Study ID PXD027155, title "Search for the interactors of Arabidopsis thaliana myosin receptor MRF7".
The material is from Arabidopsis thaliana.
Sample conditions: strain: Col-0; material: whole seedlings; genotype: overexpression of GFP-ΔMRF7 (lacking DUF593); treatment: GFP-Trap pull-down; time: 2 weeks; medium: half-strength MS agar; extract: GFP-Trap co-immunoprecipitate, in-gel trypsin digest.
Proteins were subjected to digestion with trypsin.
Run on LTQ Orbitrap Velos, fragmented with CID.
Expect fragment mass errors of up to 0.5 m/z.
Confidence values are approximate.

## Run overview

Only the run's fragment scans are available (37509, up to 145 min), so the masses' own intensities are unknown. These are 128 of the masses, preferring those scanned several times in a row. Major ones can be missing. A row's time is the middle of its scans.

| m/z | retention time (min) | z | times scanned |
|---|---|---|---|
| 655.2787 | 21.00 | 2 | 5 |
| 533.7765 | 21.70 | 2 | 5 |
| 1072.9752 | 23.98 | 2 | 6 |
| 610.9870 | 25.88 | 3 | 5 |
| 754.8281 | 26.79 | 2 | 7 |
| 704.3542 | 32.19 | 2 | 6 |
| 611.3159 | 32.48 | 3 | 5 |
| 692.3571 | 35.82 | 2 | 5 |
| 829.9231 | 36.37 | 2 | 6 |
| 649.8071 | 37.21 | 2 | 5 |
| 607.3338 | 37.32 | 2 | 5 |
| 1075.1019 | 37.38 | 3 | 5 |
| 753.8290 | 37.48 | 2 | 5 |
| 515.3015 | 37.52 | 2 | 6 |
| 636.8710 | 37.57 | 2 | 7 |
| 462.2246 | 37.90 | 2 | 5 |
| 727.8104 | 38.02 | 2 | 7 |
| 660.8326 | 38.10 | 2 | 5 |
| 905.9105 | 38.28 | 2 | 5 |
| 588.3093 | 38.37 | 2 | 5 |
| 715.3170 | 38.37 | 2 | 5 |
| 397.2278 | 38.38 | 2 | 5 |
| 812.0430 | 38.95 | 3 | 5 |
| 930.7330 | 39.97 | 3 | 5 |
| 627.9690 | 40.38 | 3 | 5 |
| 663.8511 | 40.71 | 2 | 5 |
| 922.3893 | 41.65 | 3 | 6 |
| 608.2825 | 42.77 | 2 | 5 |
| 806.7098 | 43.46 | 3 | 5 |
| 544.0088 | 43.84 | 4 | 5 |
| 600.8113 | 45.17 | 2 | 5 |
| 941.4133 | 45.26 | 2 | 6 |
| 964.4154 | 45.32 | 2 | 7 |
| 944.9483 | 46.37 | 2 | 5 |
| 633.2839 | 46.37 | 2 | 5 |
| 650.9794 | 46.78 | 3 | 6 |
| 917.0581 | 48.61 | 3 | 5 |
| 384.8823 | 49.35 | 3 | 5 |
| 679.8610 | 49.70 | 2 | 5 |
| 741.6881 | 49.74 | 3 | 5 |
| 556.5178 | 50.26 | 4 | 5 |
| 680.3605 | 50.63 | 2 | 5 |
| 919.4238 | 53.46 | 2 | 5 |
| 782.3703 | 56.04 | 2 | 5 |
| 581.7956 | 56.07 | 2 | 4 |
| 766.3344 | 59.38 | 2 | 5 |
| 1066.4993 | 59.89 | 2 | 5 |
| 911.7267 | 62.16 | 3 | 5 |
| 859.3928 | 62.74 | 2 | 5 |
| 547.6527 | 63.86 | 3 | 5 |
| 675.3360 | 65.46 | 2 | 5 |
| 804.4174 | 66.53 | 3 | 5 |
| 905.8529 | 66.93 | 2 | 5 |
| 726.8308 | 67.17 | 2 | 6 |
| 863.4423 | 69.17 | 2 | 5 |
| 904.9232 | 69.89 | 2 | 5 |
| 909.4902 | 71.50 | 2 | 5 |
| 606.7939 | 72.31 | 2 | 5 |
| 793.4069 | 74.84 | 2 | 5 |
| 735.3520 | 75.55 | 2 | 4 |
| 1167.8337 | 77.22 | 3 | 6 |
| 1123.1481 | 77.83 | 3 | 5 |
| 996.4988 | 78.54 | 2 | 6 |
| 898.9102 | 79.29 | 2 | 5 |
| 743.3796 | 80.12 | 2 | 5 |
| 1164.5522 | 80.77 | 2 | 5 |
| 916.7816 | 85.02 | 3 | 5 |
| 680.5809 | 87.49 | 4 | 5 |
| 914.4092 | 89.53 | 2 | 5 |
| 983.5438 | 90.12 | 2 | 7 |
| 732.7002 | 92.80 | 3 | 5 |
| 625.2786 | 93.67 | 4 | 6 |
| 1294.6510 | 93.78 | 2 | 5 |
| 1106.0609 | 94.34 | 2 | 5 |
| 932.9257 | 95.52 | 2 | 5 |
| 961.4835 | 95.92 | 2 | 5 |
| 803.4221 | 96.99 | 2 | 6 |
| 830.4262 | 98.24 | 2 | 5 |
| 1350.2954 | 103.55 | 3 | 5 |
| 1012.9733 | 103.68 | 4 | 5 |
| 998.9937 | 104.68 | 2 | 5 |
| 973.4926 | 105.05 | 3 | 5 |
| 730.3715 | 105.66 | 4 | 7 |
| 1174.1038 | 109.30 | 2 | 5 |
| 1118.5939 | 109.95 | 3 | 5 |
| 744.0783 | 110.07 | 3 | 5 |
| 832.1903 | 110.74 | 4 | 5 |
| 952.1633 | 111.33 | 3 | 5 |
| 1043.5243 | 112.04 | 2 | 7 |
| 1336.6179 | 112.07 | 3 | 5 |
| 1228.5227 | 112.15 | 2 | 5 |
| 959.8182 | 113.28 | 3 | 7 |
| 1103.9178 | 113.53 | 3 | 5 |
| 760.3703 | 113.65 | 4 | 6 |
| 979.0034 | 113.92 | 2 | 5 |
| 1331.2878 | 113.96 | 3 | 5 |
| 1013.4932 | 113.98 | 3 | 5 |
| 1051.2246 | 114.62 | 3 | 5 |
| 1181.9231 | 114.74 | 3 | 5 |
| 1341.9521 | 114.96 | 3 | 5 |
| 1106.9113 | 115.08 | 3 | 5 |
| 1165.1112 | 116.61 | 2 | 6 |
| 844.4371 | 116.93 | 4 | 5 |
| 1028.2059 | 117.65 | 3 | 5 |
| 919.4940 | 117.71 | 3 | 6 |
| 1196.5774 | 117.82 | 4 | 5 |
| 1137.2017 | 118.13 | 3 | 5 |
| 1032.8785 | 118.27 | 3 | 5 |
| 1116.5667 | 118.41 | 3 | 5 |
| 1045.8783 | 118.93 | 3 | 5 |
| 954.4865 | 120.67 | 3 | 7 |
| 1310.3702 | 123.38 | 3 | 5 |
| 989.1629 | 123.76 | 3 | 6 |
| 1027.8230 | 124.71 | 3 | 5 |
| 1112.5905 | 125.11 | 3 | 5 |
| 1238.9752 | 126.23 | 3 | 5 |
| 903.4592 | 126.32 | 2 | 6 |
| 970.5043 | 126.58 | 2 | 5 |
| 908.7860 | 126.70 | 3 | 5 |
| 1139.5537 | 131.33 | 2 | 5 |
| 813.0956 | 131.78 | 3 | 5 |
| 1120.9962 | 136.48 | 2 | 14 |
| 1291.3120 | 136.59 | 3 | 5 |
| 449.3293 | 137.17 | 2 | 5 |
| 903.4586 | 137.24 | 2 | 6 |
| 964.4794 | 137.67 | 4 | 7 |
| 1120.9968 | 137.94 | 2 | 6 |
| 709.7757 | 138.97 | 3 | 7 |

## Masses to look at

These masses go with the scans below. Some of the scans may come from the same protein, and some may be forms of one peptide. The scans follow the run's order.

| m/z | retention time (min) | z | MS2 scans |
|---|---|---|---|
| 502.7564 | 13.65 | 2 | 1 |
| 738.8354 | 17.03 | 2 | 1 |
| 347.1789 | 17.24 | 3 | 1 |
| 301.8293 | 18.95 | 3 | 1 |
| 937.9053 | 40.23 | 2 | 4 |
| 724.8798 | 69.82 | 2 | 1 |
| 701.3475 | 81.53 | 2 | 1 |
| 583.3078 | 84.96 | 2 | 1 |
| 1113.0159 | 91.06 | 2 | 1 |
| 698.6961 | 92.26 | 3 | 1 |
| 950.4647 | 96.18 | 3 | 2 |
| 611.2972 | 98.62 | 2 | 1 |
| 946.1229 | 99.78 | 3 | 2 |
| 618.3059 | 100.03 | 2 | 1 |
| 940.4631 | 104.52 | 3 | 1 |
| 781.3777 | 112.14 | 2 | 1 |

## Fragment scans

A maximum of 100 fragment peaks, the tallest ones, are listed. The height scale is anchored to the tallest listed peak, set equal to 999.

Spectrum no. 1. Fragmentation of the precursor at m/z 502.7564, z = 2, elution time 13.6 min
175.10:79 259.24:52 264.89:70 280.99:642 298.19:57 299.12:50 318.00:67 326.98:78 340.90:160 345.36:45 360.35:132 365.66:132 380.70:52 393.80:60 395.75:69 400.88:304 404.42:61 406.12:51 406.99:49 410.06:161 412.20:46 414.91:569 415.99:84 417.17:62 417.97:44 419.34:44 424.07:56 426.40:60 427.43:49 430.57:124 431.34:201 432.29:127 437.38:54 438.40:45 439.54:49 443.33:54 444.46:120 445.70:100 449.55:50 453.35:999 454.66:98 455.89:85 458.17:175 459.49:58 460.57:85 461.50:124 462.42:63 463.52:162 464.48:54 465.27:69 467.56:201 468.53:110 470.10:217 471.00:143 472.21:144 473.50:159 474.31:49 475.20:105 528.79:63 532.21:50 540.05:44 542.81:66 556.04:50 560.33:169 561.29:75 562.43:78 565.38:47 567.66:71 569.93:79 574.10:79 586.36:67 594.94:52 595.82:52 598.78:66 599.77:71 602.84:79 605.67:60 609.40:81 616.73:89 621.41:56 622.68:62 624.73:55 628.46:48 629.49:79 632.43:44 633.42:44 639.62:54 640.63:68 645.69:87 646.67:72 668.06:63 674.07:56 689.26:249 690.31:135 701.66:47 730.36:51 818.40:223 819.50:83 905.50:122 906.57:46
Peak assignments: 175.10 -> y1 +R | 360.35 -> y3 +GK | 431.34 -> y4 +A | 560.33 -> y5 +E | 280.99 -> y5(2+) | 689.26 -> y6 +E | 818.40 -> y7 +E | 905.50 -> y8 +S | 453.35 -> y8(2+) | 400.88 -> y7-H2O(2+) | 298.19 -> b3-H2O | 561.29 -> y5 M+1 | 690.31 -> y6 M+1 | 819.50 -> y7 M+1 | 906.57 -> y8 M+1
Suggested sequence: VSEEEAGKR [0.99]
Source protein: Protochlorophyllide reductase C, chloroplastic (PORC, O48741)

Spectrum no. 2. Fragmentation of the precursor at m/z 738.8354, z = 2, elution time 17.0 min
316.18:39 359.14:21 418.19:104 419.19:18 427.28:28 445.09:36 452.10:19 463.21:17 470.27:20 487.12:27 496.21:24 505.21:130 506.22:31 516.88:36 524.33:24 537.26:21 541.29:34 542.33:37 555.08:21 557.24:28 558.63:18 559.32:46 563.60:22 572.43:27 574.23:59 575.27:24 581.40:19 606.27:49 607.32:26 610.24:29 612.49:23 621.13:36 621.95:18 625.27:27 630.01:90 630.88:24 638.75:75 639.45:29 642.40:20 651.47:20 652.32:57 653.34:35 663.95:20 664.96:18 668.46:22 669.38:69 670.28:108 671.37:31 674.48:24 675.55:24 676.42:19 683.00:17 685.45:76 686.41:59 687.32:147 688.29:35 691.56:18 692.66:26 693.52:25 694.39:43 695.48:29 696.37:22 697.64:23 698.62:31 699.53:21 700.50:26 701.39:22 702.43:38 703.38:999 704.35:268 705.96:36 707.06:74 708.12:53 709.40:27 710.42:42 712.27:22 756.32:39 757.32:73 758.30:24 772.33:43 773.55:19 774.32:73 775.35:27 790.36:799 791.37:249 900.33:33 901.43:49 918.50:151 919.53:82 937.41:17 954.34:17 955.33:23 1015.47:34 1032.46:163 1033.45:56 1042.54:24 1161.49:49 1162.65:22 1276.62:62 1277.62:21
Peak assignments: 418.19 -> y4 | 505.21 -> y5 +S | 606.27 -> y6 +T | 703.38 -> y7 +P | 790.36 -> y8 +S | 918.50 -> y9 +Q | 1032.46 -> y10 +N | 1161.49 -> y11 +E | 1276.62 -> y12 +D | 316.18 -> b3 +SLD | 445.09 -> b4 +E | 559.32 -> b5 +N | 687.32 -> b6 +Q | 774.32 -> b7 +S | 772.33 -> y8-H2O | 901.43 -> y9-NH3 | 1015.47 -> y10-NH3 | 630.01 -> y12-H2O(2+) | 427.28 -> b4-H2O | 541.29 -> b5-H2O | 670.28 -> b6-NH3 | 756.32 -> b7-H2O | 757.32 -> b7-NH3 | 955.33 -> b9-NH3 | 419.19 -> y4 M+1 | 506.22 -> y5 M+1 | 671.37 -> b6-NH3 M+1 | 688.29 -> b6 M+1 | 704.35 -> y7 M+1 | 758.30 -> b7-NH3 M+1 | 775.35 -> b7 M+1 | 791.37 -> y8 M+1 | 919.53 -> y9 M+1 | 1033.45 -> y10 M+1 | 1162.65 -> y11 M+1 | 1277.62 -> y12 M+1
Suggested sequence: SLDENQSPTSGGER [0.99]
Source protein: hypothetical protein (AT9943_LOCUS7317, A0A7G2EBX1)

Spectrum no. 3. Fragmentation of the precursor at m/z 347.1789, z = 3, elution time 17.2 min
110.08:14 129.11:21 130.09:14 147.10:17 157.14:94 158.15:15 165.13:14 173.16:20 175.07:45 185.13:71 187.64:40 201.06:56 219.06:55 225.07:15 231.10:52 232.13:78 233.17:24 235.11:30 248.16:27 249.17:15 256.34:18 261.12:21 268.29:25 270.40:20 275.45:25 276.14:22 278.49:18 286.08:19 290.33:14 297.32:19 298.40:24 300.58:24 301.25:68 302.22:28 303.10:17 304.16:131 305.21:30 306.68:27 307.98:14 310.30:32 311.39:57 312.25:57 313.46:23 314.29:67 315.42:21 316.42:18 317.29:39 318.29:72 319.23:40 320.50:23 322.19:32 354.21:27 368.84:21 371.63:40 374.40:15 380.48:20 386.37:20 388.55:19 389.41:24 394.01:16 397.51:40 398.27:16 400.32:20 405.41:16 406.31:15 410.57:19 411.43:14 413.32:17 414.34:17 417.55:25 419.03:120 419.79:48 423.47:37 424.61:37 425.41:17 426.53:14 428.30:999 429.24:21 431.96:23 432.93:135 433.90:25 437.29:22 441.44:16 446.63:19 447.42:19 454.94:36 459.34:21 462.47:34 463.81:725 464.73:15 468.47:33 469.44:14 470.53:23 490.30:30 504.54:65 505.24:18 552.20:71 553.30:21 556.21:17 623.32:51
Peak assignments: 175.07 -> y1 +R | 304.16 -> y2 +E | 419.03 -> y3 +D | 490.30 -> y4 +A | 428.30 -> y7(2+) +LDH | 463.81 -> y8(2+) +A | 185.13 -> b2 +LA | 432.93 -> b8(2+) | 157.14 -> a2 or y1-H2O
Suggested sequence: LALDHADER [0.99]
Source protein: Arginine--tRNA ligase, chloroplastic/mitochondrial (EMB1027, O23247)

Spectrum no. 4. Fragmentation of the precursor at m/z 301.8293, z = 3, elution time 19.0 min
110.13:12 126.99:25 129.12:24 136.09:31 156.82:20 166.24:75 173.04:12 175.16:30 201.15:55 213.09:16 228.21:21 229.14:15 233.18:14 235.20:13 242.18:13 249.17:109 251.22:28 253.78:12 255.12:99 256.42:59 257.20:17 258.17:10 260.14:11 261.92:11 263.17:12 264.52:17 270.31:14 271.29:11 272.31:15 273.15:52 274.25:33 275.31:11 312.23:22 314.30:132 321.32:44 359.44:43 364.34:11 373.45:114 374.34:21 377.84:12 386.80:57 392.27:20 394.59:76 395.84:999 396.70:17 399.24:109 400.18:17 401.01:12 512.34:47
Peak assignments: 175.16 -> y1 +R | 312.23 -> y2 +H | 399.24 -> y3 +S | 512.34 -> y4 +I | 314.30 -> y5(2+) +D | 395.84 -> y6(2+) +Y | 249.17 -> a2 | 136.09 -> Imm-Y | 400.18 -> y3 M+1
Suggested sequence: IYDISHR [0.99]
Source protein: Cyclase-like protein 1 (CYCLASE1, Q93V74) (or a close relative)

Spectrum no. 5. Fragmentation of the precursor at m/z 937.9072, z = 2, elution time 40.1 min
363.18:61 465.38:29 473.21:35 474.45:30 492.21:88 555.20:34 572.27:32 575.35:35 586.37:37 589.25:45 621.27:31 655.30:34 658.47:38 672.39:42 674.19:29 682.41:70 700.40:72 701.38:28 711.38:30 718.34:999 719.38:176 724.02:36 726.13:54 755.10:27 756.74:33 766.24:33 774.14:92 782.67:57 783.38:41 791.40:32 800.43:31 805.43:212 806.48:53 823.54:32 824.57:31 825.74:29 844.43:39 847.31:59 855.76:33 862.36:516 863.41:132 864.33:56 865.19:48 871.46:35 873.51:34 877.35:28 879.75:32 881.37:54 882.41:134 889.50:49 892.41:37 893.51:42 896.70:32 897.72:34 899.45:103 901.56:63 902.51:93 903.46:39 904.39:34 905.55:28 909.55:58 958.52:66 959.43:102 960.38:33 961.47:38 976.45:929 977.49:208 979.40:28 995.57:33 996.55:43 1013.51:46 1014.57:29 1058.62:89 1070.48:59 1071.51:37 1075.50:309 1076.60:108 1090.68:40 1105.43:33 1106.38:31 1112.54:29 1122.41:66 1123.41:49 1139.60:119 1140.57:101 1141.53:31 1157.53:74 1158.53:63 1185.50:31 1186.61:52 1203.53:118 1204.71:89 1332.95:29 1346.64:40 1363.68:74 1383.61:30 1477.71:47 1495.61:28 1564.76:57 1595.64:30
Peak assignments: 363.18 -> y3 +TSR | 492.21 -> y4 +E | 621.27 -> y5 +E | 718.34 -> y6 +P | 805.43 -> y7 +S | 862.36 -> y8 +G | 976.45 -> y9 +N | 1075.50 -> y10 +V | 1203.53 -> y11 +Q | 1363.68 -> y12 +C(+57.02) | 1477.71 -> y13 +N | 1564.76 -> y14 +S | 672.39 -> b5 | 800.43 -> b6 +Q | 899.45 -> b7 +V | 1013.51 -> b8 +N | 1070.48 -> b9 +G | 1157.53 -> b10 +S | 1383.61 -> b12 +PE | 700.40 -> y6-H2O | 844.43 -> y8-H2O | 958.52 -> y9-H2O | 959.43 -> y9-NH3 | 1185.50 -> y11-H2O | 1186.61 -> y11-NH3 | 1346.64 -> y12-NH3 | 774.14 -> y14-H2O(2+) | 655.30 -> b5-NH3 | 881.37 -> b7-H2O | 882.41 -> b7-NH3 | 1139.60 -> b10-H2O | 1495.61 -> b13-NH3 | 1595.64 -> b14-H2O | 871.46 -> a7 | 719.38 -> y6 M+1 | 806.48 -> y7 M+1 | 863.41 -> y8 M+1 | 960.38 -> y9-NH3 M+1 | 977.49 -> y9 M+1 | 1014.57 -> b8 M+1 | 1071.51 -> b9 M+1 | 1076.60 -> y10 M+1 | 1140.57 -> b10-H2O M+1 | 1158.53 -> b10 M+1 | 1204.71 -> y11 M+1
Suggested sequence: FYSNC(+57.02)QVNGSPEETSR [0.99]
Source protein: Arginine--tRNA ligase, chloroplastic/mitochondrial (EMB1027, O23247)

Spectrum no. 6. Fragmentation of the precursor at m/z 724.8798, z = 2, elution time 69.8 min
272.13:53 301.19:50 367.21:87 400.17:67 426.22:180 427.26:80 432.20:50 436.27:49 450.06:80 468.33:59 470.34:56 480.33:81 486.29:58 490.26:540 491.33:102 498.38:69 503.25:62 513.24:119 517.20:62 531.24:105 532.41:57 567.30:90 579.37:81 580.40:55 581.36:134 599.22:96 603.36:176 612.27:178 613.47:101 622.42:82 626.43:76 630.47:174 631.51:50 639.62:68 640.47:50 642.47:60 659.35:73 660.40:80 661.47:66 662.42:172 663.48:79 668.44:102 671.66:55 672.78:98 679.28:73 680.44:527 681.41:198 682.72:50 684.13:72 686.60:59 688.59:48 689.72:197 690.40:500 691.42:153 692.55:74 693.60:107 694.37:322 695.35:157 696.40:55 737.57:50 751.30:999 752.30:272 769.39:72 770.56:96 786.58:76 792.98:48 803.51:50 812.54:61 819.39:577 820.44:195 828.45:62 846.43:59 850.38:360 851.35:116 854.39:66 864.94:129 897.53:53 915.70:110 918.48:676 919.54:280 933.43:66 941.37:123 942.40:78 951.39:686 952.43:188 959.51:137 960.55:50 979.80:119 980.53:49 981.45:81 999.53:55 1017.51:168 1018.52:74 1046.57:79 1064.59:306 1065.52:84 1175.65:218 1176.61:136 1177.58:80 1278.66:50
Peak assignments: 579.37 -> y5 | 694.37 -> y6 +D | 751.30 -> y7 +G | 850.38 -> y8 +V | 951.39 -> y9 +T | 1064.59 -> y10 +L | 1177.58 -> y11 +I | 1278.66 -> y12 +T | 272.13 -> b3 +AVT | 498.38 -> b5 +IL | 999.53 -> b10 | 432.20 -> y4-H2O | 933.43 -> y9-H2O | 1046.57 -> y10-H2O | 367.21 -> b4-H2O | 480.33 -> b5-H2O | 581.36 -> b6-H2O | 680.44 -> b7-H2O | 981.45 -> b10-H2O | 470.34 -> a5 | 681.41 -> b7-H2O M+1 | 695.35 -> y6 M+1 | 752.30 -> y7 M+1 | 851.35 -> y8 M+1 | 952.43 -> y9 M+1 | 1065.52 -> y10 M+1
Suggested sequence: AVTILTVGDESSEK [0.99]
Source protein: Chloroplast stem-loop binding protein of 41 kDa a, chloroplastic (CSP41A, Q9LYA9)

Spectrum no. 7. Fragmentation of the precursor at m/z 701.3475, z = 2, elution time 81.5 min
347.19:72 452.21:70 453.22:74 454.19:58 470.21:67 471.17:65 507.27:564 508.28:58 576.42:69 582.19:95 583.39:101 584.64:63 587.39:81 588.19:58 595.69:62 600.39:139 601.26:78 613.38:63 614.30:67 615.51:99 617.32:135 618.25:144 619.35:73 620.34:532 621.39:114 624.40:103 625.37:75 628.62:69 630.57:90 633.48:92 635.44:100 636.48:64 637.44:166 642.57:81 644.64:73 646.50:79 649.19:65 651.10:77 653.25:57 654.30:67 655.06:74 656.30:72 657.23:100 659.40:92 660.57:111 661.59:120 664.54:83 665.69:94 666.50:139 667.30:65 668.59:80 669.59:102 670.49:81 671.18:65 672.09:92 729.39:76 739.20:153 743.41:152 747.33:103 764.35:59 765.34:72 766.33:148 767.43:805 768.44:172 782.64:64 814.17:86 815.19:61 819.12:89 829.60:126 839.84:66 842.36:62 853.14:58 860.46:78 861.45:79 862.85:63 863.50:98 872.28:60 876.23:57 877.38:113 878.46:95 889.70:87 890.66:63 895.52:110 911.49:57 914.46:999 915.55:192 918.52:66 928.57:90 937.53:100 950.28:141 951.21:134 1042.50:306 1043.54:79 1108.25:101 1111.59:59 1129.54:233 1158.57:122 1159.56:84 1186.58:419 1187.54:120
Peak assignments: 347.19 -> y3 +TVK | 507.27 -> y4 +C(+57.02) | 620.34 -> y5 +I | 767.43 -> y6 +F | 914.46 -> y7 +F | 1042.50 -> y8 +Q | 1129.54 -> y9 +S | 1186.58 -> y10 +G | 895.52 -> b8 | 1111.59 -> y9-H2O | 470.21 -> b5-H2O | 617.32 -> b6-H2O | 618.25 -> b6-NH3 | 764.35 -> b7-H2O | 765.34 -> b7-NH3 | 877.38 -> b8-H2O | 508.28 -> y4 M+1 | 619.35 -> b6-NH3 M+1 | 621.39 -> y5 M+1 | 768.44 -> y6 M+1 | 915.55 -> y7 M+1 | 1043.54 -> y8 M+1 | 1187.54 -> y10 M+1
Suggested sequence: TNGSQFFIC(+57.02)TVK [0.99]
Source protein: Peptidyl-prolyl cis-trans isomerase CYP20-3, chloroplastic (CYP20-3, P34791) (or a close relative)

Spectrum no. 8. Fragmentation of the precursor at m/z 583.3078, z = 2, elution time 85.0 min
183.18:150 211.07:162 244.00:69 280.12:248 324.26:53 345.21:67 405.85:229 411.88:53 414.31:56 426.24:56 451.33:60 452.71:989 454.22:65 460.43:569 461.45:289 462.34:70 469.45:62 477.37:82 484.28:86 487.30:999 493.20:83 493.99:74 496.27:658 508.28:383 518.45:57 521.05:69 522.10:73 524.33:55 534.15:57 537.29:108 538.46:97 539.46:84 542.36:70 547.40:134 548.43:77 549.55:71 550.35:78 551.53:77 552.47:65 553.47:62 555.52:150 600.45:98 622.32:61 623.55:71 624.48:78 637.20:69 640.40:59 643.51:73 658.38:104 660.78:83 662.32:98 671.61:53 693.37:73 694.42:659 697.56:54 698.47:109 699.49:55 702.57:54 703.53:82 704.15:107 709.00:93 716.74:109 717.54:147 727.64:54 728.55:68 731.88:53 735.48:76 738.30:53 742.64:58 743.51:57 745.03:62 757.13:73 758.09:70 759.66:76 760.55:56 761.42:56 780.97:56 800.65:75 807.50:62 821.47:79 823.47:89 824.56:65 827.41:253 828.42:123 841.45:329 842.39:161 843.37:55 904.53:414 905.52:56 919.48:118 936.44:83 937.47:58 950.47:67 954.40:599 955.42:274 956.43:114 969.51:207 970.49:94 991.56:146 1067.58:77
Peak assignments: 345.21 -> y3 +AVR | 508.28 -> y4 +Y | 694.42 -> y5 +W | 807.50 -> y6 +L | 904.53 -> y7 +P | 452.71 -> y7(2+) | 991.56 -> y8 +S | 496.27 -> y8(2+) | 658.38 -> b6 | 821.47 -> b7 +Y | 487.30 -> y8-H2O(2+) | 454.22 -> b5-H2O | 640.40 -> b6-H2O | 905.52 -> y7 M+1
Suggested sequence: SSSPLWYAVR [0.99]
Source protein: Bifunctional purple acid phosphatase 26 (PAP26, Q949Y3)

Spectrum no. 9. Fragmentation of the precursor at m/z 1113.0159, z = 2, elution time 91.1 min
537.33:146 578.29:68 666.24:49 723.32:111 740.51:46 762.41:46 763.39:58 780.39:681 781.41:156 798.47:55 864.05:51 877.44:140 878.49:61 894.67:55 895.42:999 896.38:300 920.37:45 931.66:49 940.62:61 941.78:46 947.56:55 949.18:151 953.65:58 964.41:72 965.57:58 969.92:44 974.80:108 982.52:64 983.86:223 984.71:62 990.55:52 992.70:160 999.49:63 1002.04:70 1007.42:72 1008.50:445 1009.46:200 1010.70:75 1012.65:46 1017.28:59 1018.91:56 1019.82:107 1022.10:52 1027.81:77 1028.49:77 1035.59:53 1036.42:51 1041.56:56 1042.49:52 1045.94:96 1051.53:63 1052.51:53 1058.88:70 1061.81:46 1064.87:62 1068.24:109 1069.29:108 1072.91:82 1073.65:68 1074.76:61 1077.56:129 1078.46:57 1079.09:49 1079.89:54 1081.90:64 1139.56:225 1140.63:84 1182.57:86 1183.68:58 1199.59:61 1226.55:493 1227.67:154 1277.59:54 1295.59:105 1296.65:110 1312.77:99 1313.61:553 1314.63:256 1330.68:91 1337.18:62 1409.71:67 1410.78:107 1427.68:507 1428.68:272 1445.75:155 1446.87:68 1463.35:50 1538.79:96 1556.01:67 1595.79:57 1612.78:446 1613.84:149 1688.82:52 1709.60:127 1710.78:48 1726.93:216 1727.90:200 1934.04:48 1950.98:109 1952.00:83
Peak assignments: 537.33 -> y5 | 666.24 -> y6 +E | 723.32 -> y7 +G | 780.39 -> y8 +G | 895.42 -> y9 +D | 1008.50 -> y10 +I | 1139.56 -> y11 +M | 1226.55 -> y12 +S | 1313.61 -> y13 +S | 1427.68 -> y14 +N | 1612.78 -> y16 +GQ | 1726.93 -> y17 +N | 864.05 -> y17(2+) | 949.18 -> y19(2+) +GL | 992.70 -> y20(2+) +S | 798.47 -> b9 | 999.49 -> b11 +NS | 1330.68 -> b14 +SMI | 1445.75 -> b15 +D | 1688.82 -> b18 +GGE | 1950.98 -> b20 +FD | 762.41 -> y8-H2O | 763.39 -> y8-NH3 | 877.44 -> y9-H2O | 990.55 -> y10-H2O | 1295.59 -> y13-H2O | 1296.65 -> y13-NH3 | 1409.71 -> y14-H2O | 1538.79 -> y15-NH3 | 1595.79 -> y16-NH3 | 982.52 -> b11-NH3 | 1199.59 -> b13-H2O | 1312.77 -> b14-H2O | 896.38 -> y9 M+1 | 1009.46 -> y10 M+1 | 1140.63 -> y11 M+1 | 1227.67 -> y12 M+1 | 1314.63 -> y13 M+1 | 1446.87 -> b15 M+1 | 1613.84 -> y16 M+1 | 1727.90 -> y17 M+1 | 1952.00 -> b20 M+1
Suggested sequence: GLASGLNGQNSSMIDGGEFDGAK [0.99]
Source protein: Protochlorophyllide reductase C, chloroplastic (PORC, O48741)

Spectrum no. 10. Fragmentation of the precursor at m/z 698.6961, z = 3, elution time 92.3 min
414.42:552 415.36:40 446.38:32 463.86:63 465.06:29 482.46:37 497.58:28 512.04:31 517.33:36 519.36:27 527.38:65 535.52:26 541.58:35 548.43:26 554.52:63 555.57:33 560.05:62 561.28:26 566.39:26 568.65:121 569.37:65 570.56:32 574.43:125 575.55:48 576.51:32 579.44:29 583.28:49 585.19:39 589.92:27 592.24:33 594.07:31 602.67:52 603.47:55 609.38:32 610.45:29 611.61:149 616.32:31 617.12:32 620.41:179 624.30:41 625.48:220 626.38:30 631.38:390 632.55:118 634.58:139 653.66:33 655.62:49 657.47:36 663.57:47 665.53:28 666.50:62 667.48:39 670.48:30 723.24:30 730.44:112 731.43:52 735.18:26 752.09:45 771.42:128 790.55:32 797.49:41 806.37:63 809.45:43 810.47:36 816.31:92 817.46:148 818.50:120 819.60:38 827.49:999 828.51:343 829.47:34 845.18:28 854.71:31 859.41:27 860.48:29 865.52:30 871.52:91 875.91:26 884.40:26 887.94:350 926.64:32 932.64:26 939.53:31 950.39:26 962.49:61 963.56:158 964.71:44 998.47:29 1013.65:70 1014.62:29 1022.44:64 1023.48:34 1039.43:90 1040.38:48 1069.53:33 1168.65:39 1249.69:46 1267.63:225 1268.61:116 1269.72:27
Peak assignments: no ion series assigned
Suggested sequence: none found

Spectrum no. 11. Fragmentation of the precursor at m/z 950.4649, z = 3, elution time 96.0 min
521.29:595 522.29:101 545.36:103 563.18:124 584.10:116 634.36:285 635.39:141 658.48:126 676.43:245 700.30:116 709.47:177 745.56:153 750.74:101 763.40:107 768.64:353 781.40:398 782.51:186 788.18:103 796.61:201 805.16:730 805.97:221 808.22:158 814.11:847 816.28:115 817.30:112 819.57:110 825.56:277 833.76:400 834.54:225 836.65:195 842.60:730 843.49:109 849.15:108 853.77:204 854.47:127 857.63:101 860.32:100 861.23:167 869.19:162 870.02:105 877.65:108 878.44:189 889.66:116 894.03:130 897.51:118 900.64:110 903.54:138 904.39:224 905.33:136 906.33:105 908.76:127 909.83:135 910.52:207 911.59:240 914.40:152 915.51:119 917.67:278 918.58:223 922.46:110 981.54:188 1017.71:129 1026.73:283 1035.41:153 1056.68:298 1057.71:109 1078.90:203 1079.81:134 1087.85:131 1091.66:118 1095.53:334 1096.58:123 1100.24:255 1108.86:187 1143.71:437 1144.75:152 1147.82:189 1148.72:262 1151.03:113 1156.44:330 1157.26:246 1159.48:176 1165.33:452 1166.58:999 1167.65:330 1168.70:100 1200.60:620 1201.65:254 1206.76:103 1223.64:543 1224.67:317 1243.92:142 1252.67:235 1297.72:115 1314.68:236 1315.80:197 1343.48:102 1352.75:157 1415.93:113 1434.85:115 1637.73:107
Peak assignments: 521.29 -> y4 | 634.36 -> y5 +I | 781.40 -> y6 +F | 1056.68 -> y8 +QF | 1143.71 -> y9 +S | 1200.60 -> y10 +G | 1314.68 -> y11 +N | 814.11 -> y14(2+) +PNT | 842.60 -> y15(2+) +G | 676.43 -> b7 | 763.40 -> b8 +S | 981.54 -> b10 +M(+15.99)A | 1095.53 -> b11 +N | 1166.58 -> b12 +A | 1223.64 -> b13 +G | 768.64 -> b16(2+) +PNT | 825.56 -> b17(2+) +N | 897.51 -> b19(2+) +GS | 1165.33 -> b23(2+) | 910.52 -> b9 or y7-H2O | 522.29 -> y4 M+1 | 635.39 -> y5 M+1 | 782.51 -> y6 M+1 | 1057.71 -> y8 M+1 | 1096.58 -> b11 M+1 | 1144.75 -> y9 M+1 | 1167.65 -> b12 M+1 | 1201.65 -> y10 M+1 | 1224.67 -> b13 M+1 | 1315.80 -> y11 M+1
Suggested sequence: HTGPGILSM(+15.99)ANAGPNTNGSQFFIC(+71.04)TVK [0.70]
Source protein: Peptidyl-prolyl cis-trans isomerase CYP20-3, chloroplastic (CYP20-3, P34791), if the peptide is right

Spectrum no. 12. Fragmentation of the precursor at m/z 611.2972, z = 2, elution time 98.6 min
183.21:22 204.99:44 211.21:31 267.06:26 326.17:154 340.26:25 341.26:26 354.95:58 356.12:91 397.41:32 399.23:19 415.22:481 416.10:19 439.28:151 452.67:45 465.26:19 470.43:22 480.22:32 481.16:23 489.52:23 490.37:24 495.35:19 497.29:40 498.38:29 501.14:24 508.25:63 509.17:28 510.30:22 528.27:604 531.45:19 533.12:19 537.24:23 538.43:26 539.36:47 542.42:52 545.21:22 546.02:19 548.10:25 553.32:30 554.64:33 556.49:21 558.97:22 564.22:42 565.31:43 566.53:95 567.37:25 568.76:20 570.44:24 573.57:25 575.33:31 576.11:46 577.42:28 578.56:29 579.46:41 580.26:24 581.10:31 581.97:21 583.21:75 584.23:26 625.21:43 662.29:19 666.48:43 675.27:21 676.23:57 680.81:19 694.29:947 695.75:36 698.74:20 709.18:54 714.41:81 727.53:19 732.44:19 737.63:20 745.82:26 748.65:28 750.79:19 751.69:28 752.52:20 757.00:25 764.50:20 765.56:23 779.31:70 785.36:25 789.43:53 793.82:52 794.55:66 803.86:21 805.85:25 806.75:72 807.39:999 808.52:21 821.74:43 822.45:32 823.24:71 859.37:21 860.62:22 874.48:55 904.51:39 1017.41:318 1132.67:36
Peak assignments: 204.99 -> y2 +DA | 415.22 -> y4 +PL | 528.27 -> y5 +L | 714.41 -> y7 +GE | 874.48 -> y8 +C(+57.02) | 508.25 -> b4 | 565.31 -> b5 +G | 694.29 -> b6 +E | 807.39 -> b7 +L | 904.51 -> b8 +P | 1017.41 -> b9 +L | 1132.67 -> b10 +D | 676.23 -> b6-H2O | 789.43 -> b7-H2O | 480.22 -> a4 | 416.10 -> y4 M+1 | 509.17 -> b4 M+1 | 808.52 -> b7 M+1
Suggested sequence: IYAC(+57.02)GELPLDA [0.99]
Source protein: Peptidyl-prolyl cis-trans isomerase CYP20-3, chloroplastic (CYP20-3, P34791)

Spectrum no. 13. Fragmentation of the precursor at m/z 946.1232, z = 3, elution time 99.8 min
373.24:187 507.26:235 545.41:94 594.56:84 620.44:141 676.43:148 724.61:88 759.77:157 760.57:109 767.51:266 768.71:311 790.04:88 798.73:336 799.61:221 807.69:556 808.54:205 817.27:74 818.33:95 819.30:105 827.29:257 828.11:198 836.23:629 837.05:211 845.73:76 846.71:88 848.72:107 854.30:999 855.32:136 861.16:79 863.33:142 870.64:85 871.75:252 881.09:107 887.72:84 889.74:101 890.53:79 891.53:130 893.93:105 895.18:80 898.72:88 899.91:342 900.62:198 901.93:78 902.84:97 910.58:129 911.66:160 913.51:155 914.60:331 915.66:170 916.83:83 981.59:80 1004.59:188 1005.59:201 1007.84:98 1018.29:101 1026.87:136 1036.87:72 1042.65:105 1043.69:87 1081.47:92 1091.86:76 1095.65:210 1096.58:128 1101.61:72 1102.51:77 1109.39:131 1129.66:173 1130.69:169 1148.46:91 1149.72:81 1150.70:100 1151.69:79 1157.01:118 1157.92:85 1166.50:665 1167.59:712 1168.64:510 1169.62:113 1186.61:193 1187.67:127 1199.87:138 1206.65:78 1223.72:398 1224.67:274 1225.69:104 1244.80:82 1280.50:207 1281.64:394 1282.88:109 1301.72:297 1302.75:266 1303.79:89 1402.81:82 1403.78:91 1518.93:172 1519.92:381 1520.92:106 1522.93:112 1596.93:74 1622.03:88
Compared with scan 7, the neutral mass is about 1434.67 Da heavier. Recurring here: scan 7's y4, y5, y6, y7, y8, y9 and y10.
Peak assignments: 507.26 -> y4 | 620.44 -> y5 +I | 767.51 -> y6 +F | 914.60 -> y7 +F | 1042.65 -> y8 +Q | 1129.66 -> y9 +S | 1186.61 -> y10 +G | 1301.72 -> y11 +N(+0.98) | 1402.81 -> y12 +T | 807.69 -> y14(2+) +PN | 836.23 -> y15(2+) +G | 871.75 -> y16(2+) +A | 676.43 -> b7 | 910.58 -> b9 +SM(+15.99) | 981.59 -> b10 +A | 1095.65 -> b11 +N | 1223.72 -> b13 +AG | 768.71 -> b16(2+) +PNT | 854.30 -> b18(2+) +N(+0.98)G | 1109.39 -> b22(2+) | 1596.93 -> y14-NH3 | 545.41 -> b6-H2O | 1206.65 -> b13-NH3 | 915.66 -> y7 M+1 | 1043.69 -> y8 M+1 | 1096.58 -> b11 M+1 | 1187.67 -> y10 M+1 | 1224.67 -> b13 M+1
Suggested sequence: HTGPGILSM(+15.99)ANAGPNTN(+0.98)GSQFFIC(+57.02)TVK [0.95]
Source protein: Peptidyl-prolyl cis-trans isomerase CYP20-3, chloroplastic (CYP20-3, P34791)

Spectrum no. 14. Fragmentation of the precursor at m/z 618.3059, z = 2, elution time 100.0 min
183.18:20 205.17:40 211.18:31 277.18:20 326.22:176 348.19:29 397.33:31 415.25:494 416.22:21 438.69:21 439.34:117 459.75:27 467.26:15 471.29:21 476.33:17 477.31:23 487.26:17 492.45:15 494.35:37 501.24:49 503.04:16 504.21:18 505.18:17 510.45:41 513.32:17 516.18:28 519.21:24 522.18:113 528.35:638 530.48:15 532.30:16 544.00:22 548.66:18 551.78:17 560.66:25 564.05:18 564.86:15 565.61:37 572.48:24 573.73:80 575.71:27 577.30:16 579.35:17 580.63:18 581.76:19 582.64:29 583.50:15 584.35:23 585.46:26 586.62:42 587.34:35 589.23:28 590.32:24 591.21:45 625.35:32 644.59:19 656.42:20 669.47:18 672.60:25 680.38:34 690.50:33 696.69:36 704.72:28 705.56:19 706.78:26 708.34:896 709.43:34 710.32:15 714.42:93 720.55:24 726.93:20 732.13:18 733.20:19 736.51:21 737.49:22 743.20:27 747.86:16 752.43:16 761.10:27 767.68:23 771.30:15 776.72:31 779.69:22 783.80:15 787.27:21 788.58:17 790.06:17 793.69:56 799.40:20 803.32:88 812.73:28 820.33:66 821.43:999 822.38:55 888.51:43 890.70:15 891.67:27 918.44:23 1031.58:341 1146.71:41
Against scan 12, this peptide measures about 14.02 Da heavier. Recurring here: scan 12's y2, y4, y5 and y7. Shifted by that mass: scan 12's b4 to 522.18, b6 to 708.34, b7 to 821.43, b8 to 918.44, b9 to 1031.58.
Peak assignments: 205.17 -> y2 +DA | 415.25 -> y4 +PL | 528.35 -> y5 +L | 714.42 -> y7 +GE | 888.51 -> y8 +C(+71.04) | 277.18 -> b2 +IY | 348.19 -> b3 +A | 522.18 -> b4 +C(+71.04) | 708.34 -> b6 +GE | 821.43 -> b7 +L | 918.44 -> b8 +P | 1031.58 -> b9 +L | 1146.71 -> b10 +D | 397.33 -> y4-H2O | 803.32 -> b7-H2O | 494.35 -> a4 | 680.38 -> a6 | 416.22 -> y4 M+1 | 709.43 -> b6 M+1 | 822.38 -> b7 M+1
Suggested sequence: IYAC(+71.04)GELPLDA [0.90]
Source protein: Peptidyl-prolyl cis-trans isomerase CYP20-3, chloroplastic (CYP20-3, P34791)

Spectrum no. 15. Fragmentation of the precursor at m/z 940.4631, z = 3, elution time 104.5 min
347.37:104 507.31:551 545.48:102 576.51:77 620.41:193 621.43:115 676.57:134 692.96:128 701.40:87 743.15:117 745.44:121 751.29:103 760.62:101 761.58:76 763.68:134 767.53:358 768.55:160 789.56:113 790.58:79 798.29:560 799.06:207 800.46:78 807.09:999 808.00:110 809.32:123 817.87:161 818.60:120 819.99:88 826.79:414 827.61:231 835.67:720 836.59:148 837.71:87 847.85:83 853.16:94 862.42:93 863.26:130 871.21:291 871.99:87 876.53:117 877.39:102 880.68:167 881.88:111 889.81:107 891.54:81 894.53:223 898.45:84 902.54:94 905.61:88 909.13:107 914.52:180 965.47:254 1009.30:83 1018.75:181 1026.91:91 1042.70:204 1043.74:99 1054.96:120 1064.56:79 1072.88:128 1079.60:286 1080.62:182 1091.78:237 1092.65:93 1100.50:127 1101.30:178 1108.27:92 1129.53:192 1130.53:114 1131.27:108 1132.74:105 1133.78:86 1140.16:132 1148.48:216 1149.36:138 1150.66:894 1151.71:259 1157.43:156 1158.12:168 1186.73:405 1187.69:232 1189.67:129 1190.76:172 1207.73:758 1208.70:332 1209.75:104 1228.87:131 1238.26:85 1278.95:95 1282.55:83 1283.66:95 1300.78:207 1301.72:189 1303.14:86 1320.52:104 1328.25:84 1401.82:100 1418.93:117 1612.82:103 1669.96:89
Compared with scan 7, the neutral mass is about 1417.69 Da heavier. Shared peaks include scan 7's y3, y4, y5, y6, y7, y8 and y10.
Peak assignments: 347.37 -> y3 +TVK | 507.31 -> y4 +C(+57.02) | 620.41 -> y5 +I | 767.53 -> y6 +F | 914.52 -> y7 +F | 1042.70 -> y8 +Q | 1186.73 -> y10 +GS | 1300.78 -> y11 +N | 1401.82 -> y12 +T | 1612.82 -> y14 +PN | 807.09 -> y14(2+) | 1669.96 -> y15 +G | 835.67 -> y15(2+) | 871.21 -> y16(2+) +A | 1072.88 -> y20(2+) | 894.53 -> b9 | 1079.60 -> b11 +AN | 1150.66 -> b12 +A | 1207.73 -> b13 +G | 760.62 -> b16(2+) +PNT | 889.81 -> b19(2+) +NGS | 1100.50 -> b22(2+) +QFF | 1157.43 -> b23(2+) +I | 1283.66 -> y11-NH3 | 745.44 -> b8-H2O | 876.53 -> b9-H2O | 1189.67 -> b13-H2O | 880.68 -> b19-H2O(2+) | 1091.78 -> b22-H2O(2+) | 1328.25 -> b26-H2O(2+) | 1129.53 -> y9 or y21(2+) | 768.55 -> y6 M+1 | 1043.74 -> y8 M+1 | 1080.62 -> b11 M+1 | 1151.71 -> b12 M+1 | 1187.69 -> y10 M+1 | 1208.70 -> b13 M+1 | 1301.72 -> y11 M+1
Suggested sequence: HTGPGILSMANAGPNTNGSQFFIC(+57.02)TVK [0.99]
Source protein: Peptidyl-prolyl cis-trans isomerase CYP20-3, chloroplastic (CYP20-3, P34791)

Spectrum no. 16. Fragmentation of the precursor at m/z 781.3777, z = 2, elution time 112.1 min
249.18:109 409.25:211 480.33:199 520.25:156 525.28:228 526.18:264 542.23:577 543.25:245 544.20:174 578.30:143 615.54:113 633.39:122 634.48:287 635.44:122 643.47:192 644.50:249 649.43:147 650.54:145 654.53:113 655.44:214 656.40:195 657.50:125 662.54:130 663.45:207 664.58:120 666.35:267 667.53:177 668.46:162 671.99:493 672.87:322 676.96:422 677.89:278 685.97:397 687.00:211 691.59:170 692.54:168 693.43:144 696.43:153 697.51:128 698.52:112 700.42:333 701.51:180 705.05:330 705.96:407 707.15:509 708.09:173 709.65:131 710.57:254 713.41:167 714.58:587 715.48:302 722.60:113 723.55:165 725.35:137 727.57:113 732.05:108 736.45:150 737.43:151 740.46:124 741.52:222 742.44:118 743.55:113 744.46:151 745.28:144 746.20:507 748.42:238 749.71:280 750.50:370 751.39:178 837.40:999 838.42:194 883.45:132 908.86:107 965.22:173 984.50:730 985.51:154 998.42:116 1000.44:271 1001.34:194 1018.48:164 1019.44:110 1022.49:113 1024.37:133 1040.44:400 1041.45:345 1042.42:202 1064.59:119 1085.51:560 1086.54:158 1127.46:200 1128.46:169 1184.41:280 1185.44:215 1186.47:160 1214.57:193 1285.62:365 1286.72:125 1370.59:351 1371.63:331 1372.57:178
Peak assignments: 409.25 -> y3 +SFR | 480.33 -> y4 +A | 666.35 -> y5 +W | 837.40 -> y7 +GN | 984.50 -> y8 +F | 1085.51 -> y9 +T | 1214.57 -> y10 +E | 1285.62 -> y11 +A | 643.47 -> y11(2+) | 578.30 -> b5 | 725.35 -> b6 +F | 1064.59 -> b9-H2O | 249.18 -> a2 | 838.42 -> y7 M+1 | 985.51 -> y8 M+1 | 1086.54 -> y9 M+1 | 1286.72 -> y11 M+1
Suggested sequence: YLAETFGNWASFR [0.99]
Source protein: Chloroplast stem-loop binding protein of 41 kDa a, chloroplastic (CSP41A, Q9LYA9)

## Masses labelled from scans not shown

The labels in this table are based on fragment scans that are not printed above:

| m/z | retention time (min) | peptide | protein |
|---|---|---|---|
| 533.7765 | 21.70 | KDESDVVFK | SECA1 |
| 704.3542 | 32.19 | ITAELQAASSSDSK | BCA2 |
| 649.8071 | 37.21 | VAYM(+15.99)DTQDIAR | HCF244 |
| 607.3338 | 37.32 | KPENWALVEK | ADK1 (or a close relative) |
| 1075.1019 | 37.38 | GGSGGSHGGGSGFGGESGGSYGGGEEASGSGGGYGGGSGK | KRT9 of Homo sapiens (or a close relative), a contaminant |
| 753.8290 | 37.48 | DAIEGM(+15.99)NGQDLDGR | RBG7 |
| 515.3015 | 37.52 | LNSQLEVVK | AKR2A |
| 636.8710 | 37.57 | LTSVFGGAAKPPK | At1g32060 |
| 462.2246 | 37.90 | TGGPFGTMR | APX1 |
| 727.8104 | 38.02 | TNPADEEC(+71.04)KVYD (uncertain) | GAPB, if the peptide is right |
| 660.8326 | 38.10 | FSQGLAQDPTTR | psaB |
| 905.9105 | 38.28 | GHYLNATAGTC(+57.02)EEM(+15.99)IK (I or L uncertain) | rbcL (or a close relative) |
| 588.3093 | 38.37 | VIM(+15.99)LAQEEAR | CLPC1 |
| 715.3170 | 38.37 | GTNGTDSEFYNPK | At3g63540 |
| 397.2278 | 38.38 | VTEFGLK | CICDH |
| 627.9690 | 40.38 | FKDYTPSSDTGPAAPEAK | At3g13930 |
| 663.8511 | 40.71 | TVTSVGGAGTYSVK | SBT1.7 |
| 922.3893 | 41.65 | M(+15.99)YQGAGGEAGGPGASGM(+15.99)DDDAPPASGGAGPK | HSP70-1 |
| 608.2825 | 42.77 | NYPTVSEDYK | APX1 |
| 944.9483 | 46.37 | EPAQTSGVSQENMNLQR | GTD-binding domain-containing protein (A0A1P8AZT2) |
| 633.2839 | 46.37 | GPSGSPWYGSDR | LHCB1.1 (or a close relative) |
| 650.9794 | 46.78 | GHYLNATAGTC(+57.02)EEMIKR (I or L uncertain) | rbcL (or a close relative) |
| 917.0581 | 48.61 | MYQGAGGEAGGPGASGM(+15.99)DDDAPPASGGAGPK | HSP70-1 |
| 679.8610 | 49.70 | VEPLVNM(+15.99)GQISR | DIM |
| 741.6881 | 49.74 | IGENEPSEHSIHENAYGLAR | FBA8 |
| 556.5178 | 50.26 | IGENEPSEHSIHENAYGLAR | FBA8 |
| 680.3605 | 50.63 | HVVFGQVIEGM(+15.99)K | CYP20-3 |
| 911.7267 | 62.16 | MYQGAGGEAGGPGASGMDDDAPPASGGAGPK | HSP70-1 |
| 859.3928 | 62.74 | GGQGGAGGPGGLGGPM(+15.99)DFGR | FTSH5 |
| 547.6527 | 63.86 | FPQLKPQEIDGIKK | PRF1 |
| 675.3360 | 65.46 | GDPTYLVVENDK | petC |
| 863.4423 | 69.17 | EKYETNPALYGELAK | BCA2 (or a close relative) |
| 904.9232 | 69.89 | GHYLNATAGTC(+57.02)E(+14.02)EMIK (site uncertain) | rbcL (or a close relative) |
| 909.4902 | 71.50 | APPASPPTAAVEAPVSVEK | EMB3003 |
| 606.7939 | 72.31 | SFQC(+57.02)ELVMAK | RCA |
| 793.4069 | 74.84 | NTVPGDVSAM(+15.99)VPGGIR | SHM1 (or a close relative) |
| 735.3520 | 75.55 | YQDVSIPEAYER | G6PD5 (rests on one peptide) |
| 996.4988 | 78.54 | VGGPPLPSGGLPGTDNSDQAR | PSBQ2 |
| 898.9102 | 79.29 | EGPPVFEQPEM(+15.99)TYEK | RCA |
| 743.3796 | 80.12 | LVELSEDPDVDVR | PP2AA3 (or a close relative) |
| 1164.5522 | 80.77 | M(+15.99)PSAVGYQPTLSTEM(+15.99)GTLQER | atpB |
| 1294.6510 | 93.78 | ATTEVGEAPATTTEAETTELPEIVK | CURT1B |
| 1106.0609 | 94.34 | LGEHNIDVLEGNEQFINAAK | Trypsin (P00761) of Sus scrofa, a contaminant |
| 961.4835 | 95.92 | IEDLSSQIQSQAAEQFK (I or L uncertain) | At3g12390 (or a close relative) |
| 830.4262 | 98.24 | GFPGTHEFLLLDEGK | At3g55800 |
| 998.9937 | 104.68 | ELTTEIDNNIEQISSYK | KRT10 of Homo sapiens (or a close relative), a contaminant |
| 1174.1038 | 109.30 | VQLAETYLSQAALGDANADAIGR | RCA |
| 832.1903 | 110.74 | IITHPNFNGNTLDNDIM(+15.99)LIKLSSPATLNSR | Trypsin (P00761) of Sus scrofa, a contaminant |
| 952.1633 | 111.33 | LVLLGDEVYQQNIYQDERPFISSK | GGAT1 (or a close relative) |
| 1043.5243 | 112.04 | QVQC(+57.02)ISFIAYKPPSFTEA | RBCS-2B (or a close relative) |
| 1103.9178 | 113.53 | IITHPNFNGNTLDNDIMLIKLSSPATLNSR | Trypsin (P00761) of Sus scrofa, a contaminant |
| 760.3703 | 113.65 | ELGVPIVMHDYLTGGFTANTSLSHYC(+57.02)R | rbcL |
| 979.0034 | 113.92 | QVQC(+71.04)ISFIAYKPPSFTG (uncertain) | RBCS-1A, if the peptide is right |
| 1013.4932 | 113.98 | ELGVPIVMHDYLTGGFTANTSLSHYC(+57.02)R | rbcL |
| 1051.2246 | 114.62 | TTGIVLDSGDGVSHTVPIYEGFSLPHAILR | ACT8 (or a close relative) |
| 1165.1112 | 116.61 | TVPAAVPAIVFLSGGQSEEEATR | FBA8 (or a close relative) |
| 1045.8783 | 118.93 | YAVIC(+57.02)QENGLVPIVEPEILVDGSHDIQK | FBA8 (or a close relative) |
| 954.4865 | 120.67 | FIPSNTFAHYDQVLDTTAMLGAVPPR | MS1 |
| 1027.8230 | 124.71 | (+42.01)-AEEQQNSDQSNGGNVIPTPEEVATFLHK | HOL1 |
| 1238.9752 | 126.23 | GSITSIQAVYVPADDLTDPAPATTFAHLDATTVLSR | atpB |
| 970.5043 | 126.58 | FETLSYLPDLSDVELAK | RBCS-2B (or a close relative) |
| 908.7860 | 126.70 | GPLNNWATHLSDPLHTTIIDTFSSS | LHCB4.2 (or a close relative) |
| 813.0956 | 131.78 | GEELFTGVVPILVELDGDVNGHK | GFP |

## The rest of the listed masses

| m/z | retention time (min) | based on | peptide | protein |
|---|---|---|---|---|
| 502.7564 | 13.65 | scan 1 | VSEEEAGKR | PORC |
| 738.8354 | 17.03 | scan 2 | SLDENQSPTSGGER | hypothetical protein (A0A7G2EBX1) |
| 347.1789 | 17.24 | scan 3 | LALDHADER | EMB1027 |
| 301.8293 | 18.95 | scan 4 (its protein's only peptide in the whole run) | IYDISHR | CYCLASE1 (or a close relative) (rests on one peptide) |
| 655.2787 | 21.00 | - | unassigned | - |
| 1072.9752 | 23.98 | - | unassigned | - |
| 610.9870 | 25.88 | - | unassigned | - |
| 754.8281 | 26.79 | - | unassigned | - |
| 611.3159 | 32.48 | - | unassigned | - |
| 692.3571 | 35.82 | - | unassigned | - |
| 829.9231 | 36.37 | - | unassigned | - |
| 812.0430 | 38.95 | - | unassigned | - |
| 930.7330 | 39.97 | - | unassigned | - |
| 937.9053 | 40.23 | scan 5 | FYSNC(+57.02)QVNGSPEETSR | EMB1027 |
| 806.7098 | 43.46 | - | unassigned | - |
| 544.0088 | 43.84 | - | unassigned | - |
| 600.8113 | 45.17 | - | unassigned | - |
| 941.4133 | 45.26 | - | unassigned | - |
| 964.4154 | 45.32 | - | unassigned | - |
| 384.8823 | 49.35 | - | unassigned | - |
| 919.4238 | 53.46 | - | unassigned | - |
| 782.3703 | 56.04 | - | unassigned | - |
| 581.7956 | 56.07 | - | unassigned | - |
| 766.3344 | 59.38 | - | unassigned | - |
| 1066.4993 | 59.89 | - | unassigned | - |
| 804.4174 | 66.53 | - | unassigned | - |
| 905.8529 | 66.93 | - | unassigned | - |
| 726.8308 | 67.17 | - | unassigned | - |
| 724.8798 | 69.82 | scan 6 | AVTILTVGDESSEK | CSP41A |
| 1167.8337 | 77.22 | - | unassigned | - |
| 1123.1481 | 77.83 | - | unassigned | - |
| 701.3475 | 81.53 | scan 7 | TNGSQFFIC(+57.02)TVK | CYP20-3 (or a close relative) |
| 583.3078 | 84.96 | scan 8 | SSSPLWYAVR | PAP26 |
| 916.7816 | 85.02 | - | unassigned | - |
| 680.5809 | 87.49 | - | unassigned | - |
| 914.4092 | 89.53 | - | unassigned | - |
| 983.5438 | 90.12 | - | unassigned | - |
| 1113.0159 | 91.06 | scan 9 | GLASGLNGQNSSMIDGGEFDGAK | PORC |
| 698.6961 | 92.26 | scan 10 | unassigned | - |
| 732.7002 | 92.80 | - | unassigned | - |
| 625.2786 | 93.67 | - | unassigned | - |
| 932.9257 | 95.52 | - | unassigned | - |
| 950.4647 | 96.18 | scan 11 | HTGPGILSM(+15.99)ANAGPNTNGSQFFIC(+71.04)TVK (uncertain) | CYP20-3, if the peptide is right |
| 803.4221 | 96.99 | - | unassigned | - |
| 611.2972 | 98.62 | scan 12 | IYAC(+57.02)GELPLDA | CYP20-3 |
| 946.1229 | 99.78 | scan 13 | HTGPGILSM(+15.99)ANAGPNTN(+0.98)GSQFFIC(+57.02)TVK | CYP20-3 |
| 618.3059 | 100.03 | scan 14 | IYAC(+71.04)GELPLDA | CYP20-3 |
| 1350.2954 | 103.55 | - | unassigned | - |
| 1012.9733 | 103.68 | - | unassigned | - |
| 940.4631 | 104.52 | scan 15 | HTGPGILSMANAGPNTNGSQFFIC(+57.02)TVK | CYP20-3 |
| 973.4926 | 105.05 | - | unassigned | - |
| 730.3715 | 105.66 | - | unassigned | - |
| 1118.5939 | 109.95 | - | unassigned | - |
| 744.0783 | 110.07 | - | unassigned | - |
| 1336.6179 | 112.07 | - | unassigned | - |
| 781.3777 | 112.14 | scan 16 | YLAETFGNWASFR | CSP41A |
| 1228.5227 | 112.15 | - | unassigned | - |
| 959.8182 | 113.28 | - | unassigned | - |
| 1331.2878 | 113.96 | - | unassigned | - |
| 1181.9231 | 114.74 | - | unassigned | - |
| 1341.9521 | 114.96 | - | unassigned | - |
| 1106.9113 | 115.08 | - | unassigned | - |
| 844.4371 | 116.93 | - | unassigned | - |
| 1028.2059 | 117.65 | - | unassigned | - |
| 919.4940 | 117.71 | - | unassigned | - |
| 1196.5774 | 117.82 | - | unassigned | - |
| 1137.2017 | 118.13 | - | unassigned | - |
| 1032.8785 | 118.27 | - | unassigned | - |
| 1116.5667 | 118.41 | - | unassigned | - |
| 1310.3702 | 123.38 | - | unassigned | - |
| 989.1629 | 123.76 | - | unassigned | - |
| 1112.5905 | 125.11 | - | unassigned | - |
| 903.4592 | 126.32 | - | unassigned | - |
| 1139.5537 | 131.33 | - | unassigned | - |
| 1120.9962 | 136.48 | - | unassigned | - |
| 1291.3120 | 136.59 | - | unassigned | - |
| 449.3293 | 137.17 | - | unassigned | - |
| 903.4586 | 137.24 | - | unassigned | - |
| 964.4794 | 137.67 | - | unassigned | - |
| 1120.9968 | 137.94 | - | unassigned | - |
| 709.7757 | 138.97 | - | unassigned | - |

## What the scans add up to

- Scans 1 and 9: 2 peptides of Protochlorophyllide reductase C, chloroplastic (PORC, O48741). These scans cover residues 252-274 and 339-347 of its 401 residues.
- Scans 3 and 5: 2 peptides of Arginine--tRNA ligase, chloroplastic/mitochondrial (EMB1027, O23247). These scans cover residues 554-562 and 601-616 of its 642 residues.
- Scans 6 and 16: 2 peptides of Chloroplast stem-loop binding protein of 41 kDa a, chloroplastic (CSP41A, Q9LYA9). These scans cover residues 109-122 and 222-234 of its 406 residues.
- Scans 7, 12, 13, 14 and 15: 3 peptides of Peptidyl-prolyl cis-trans isomerase CYP20-3, chloroplastic (CYP20-3, P34791). These scans cover residues 183-209 and 250-260 of its 260 residues. 1 of the peptides could also come from a close relative. Scan 11 may belong here too.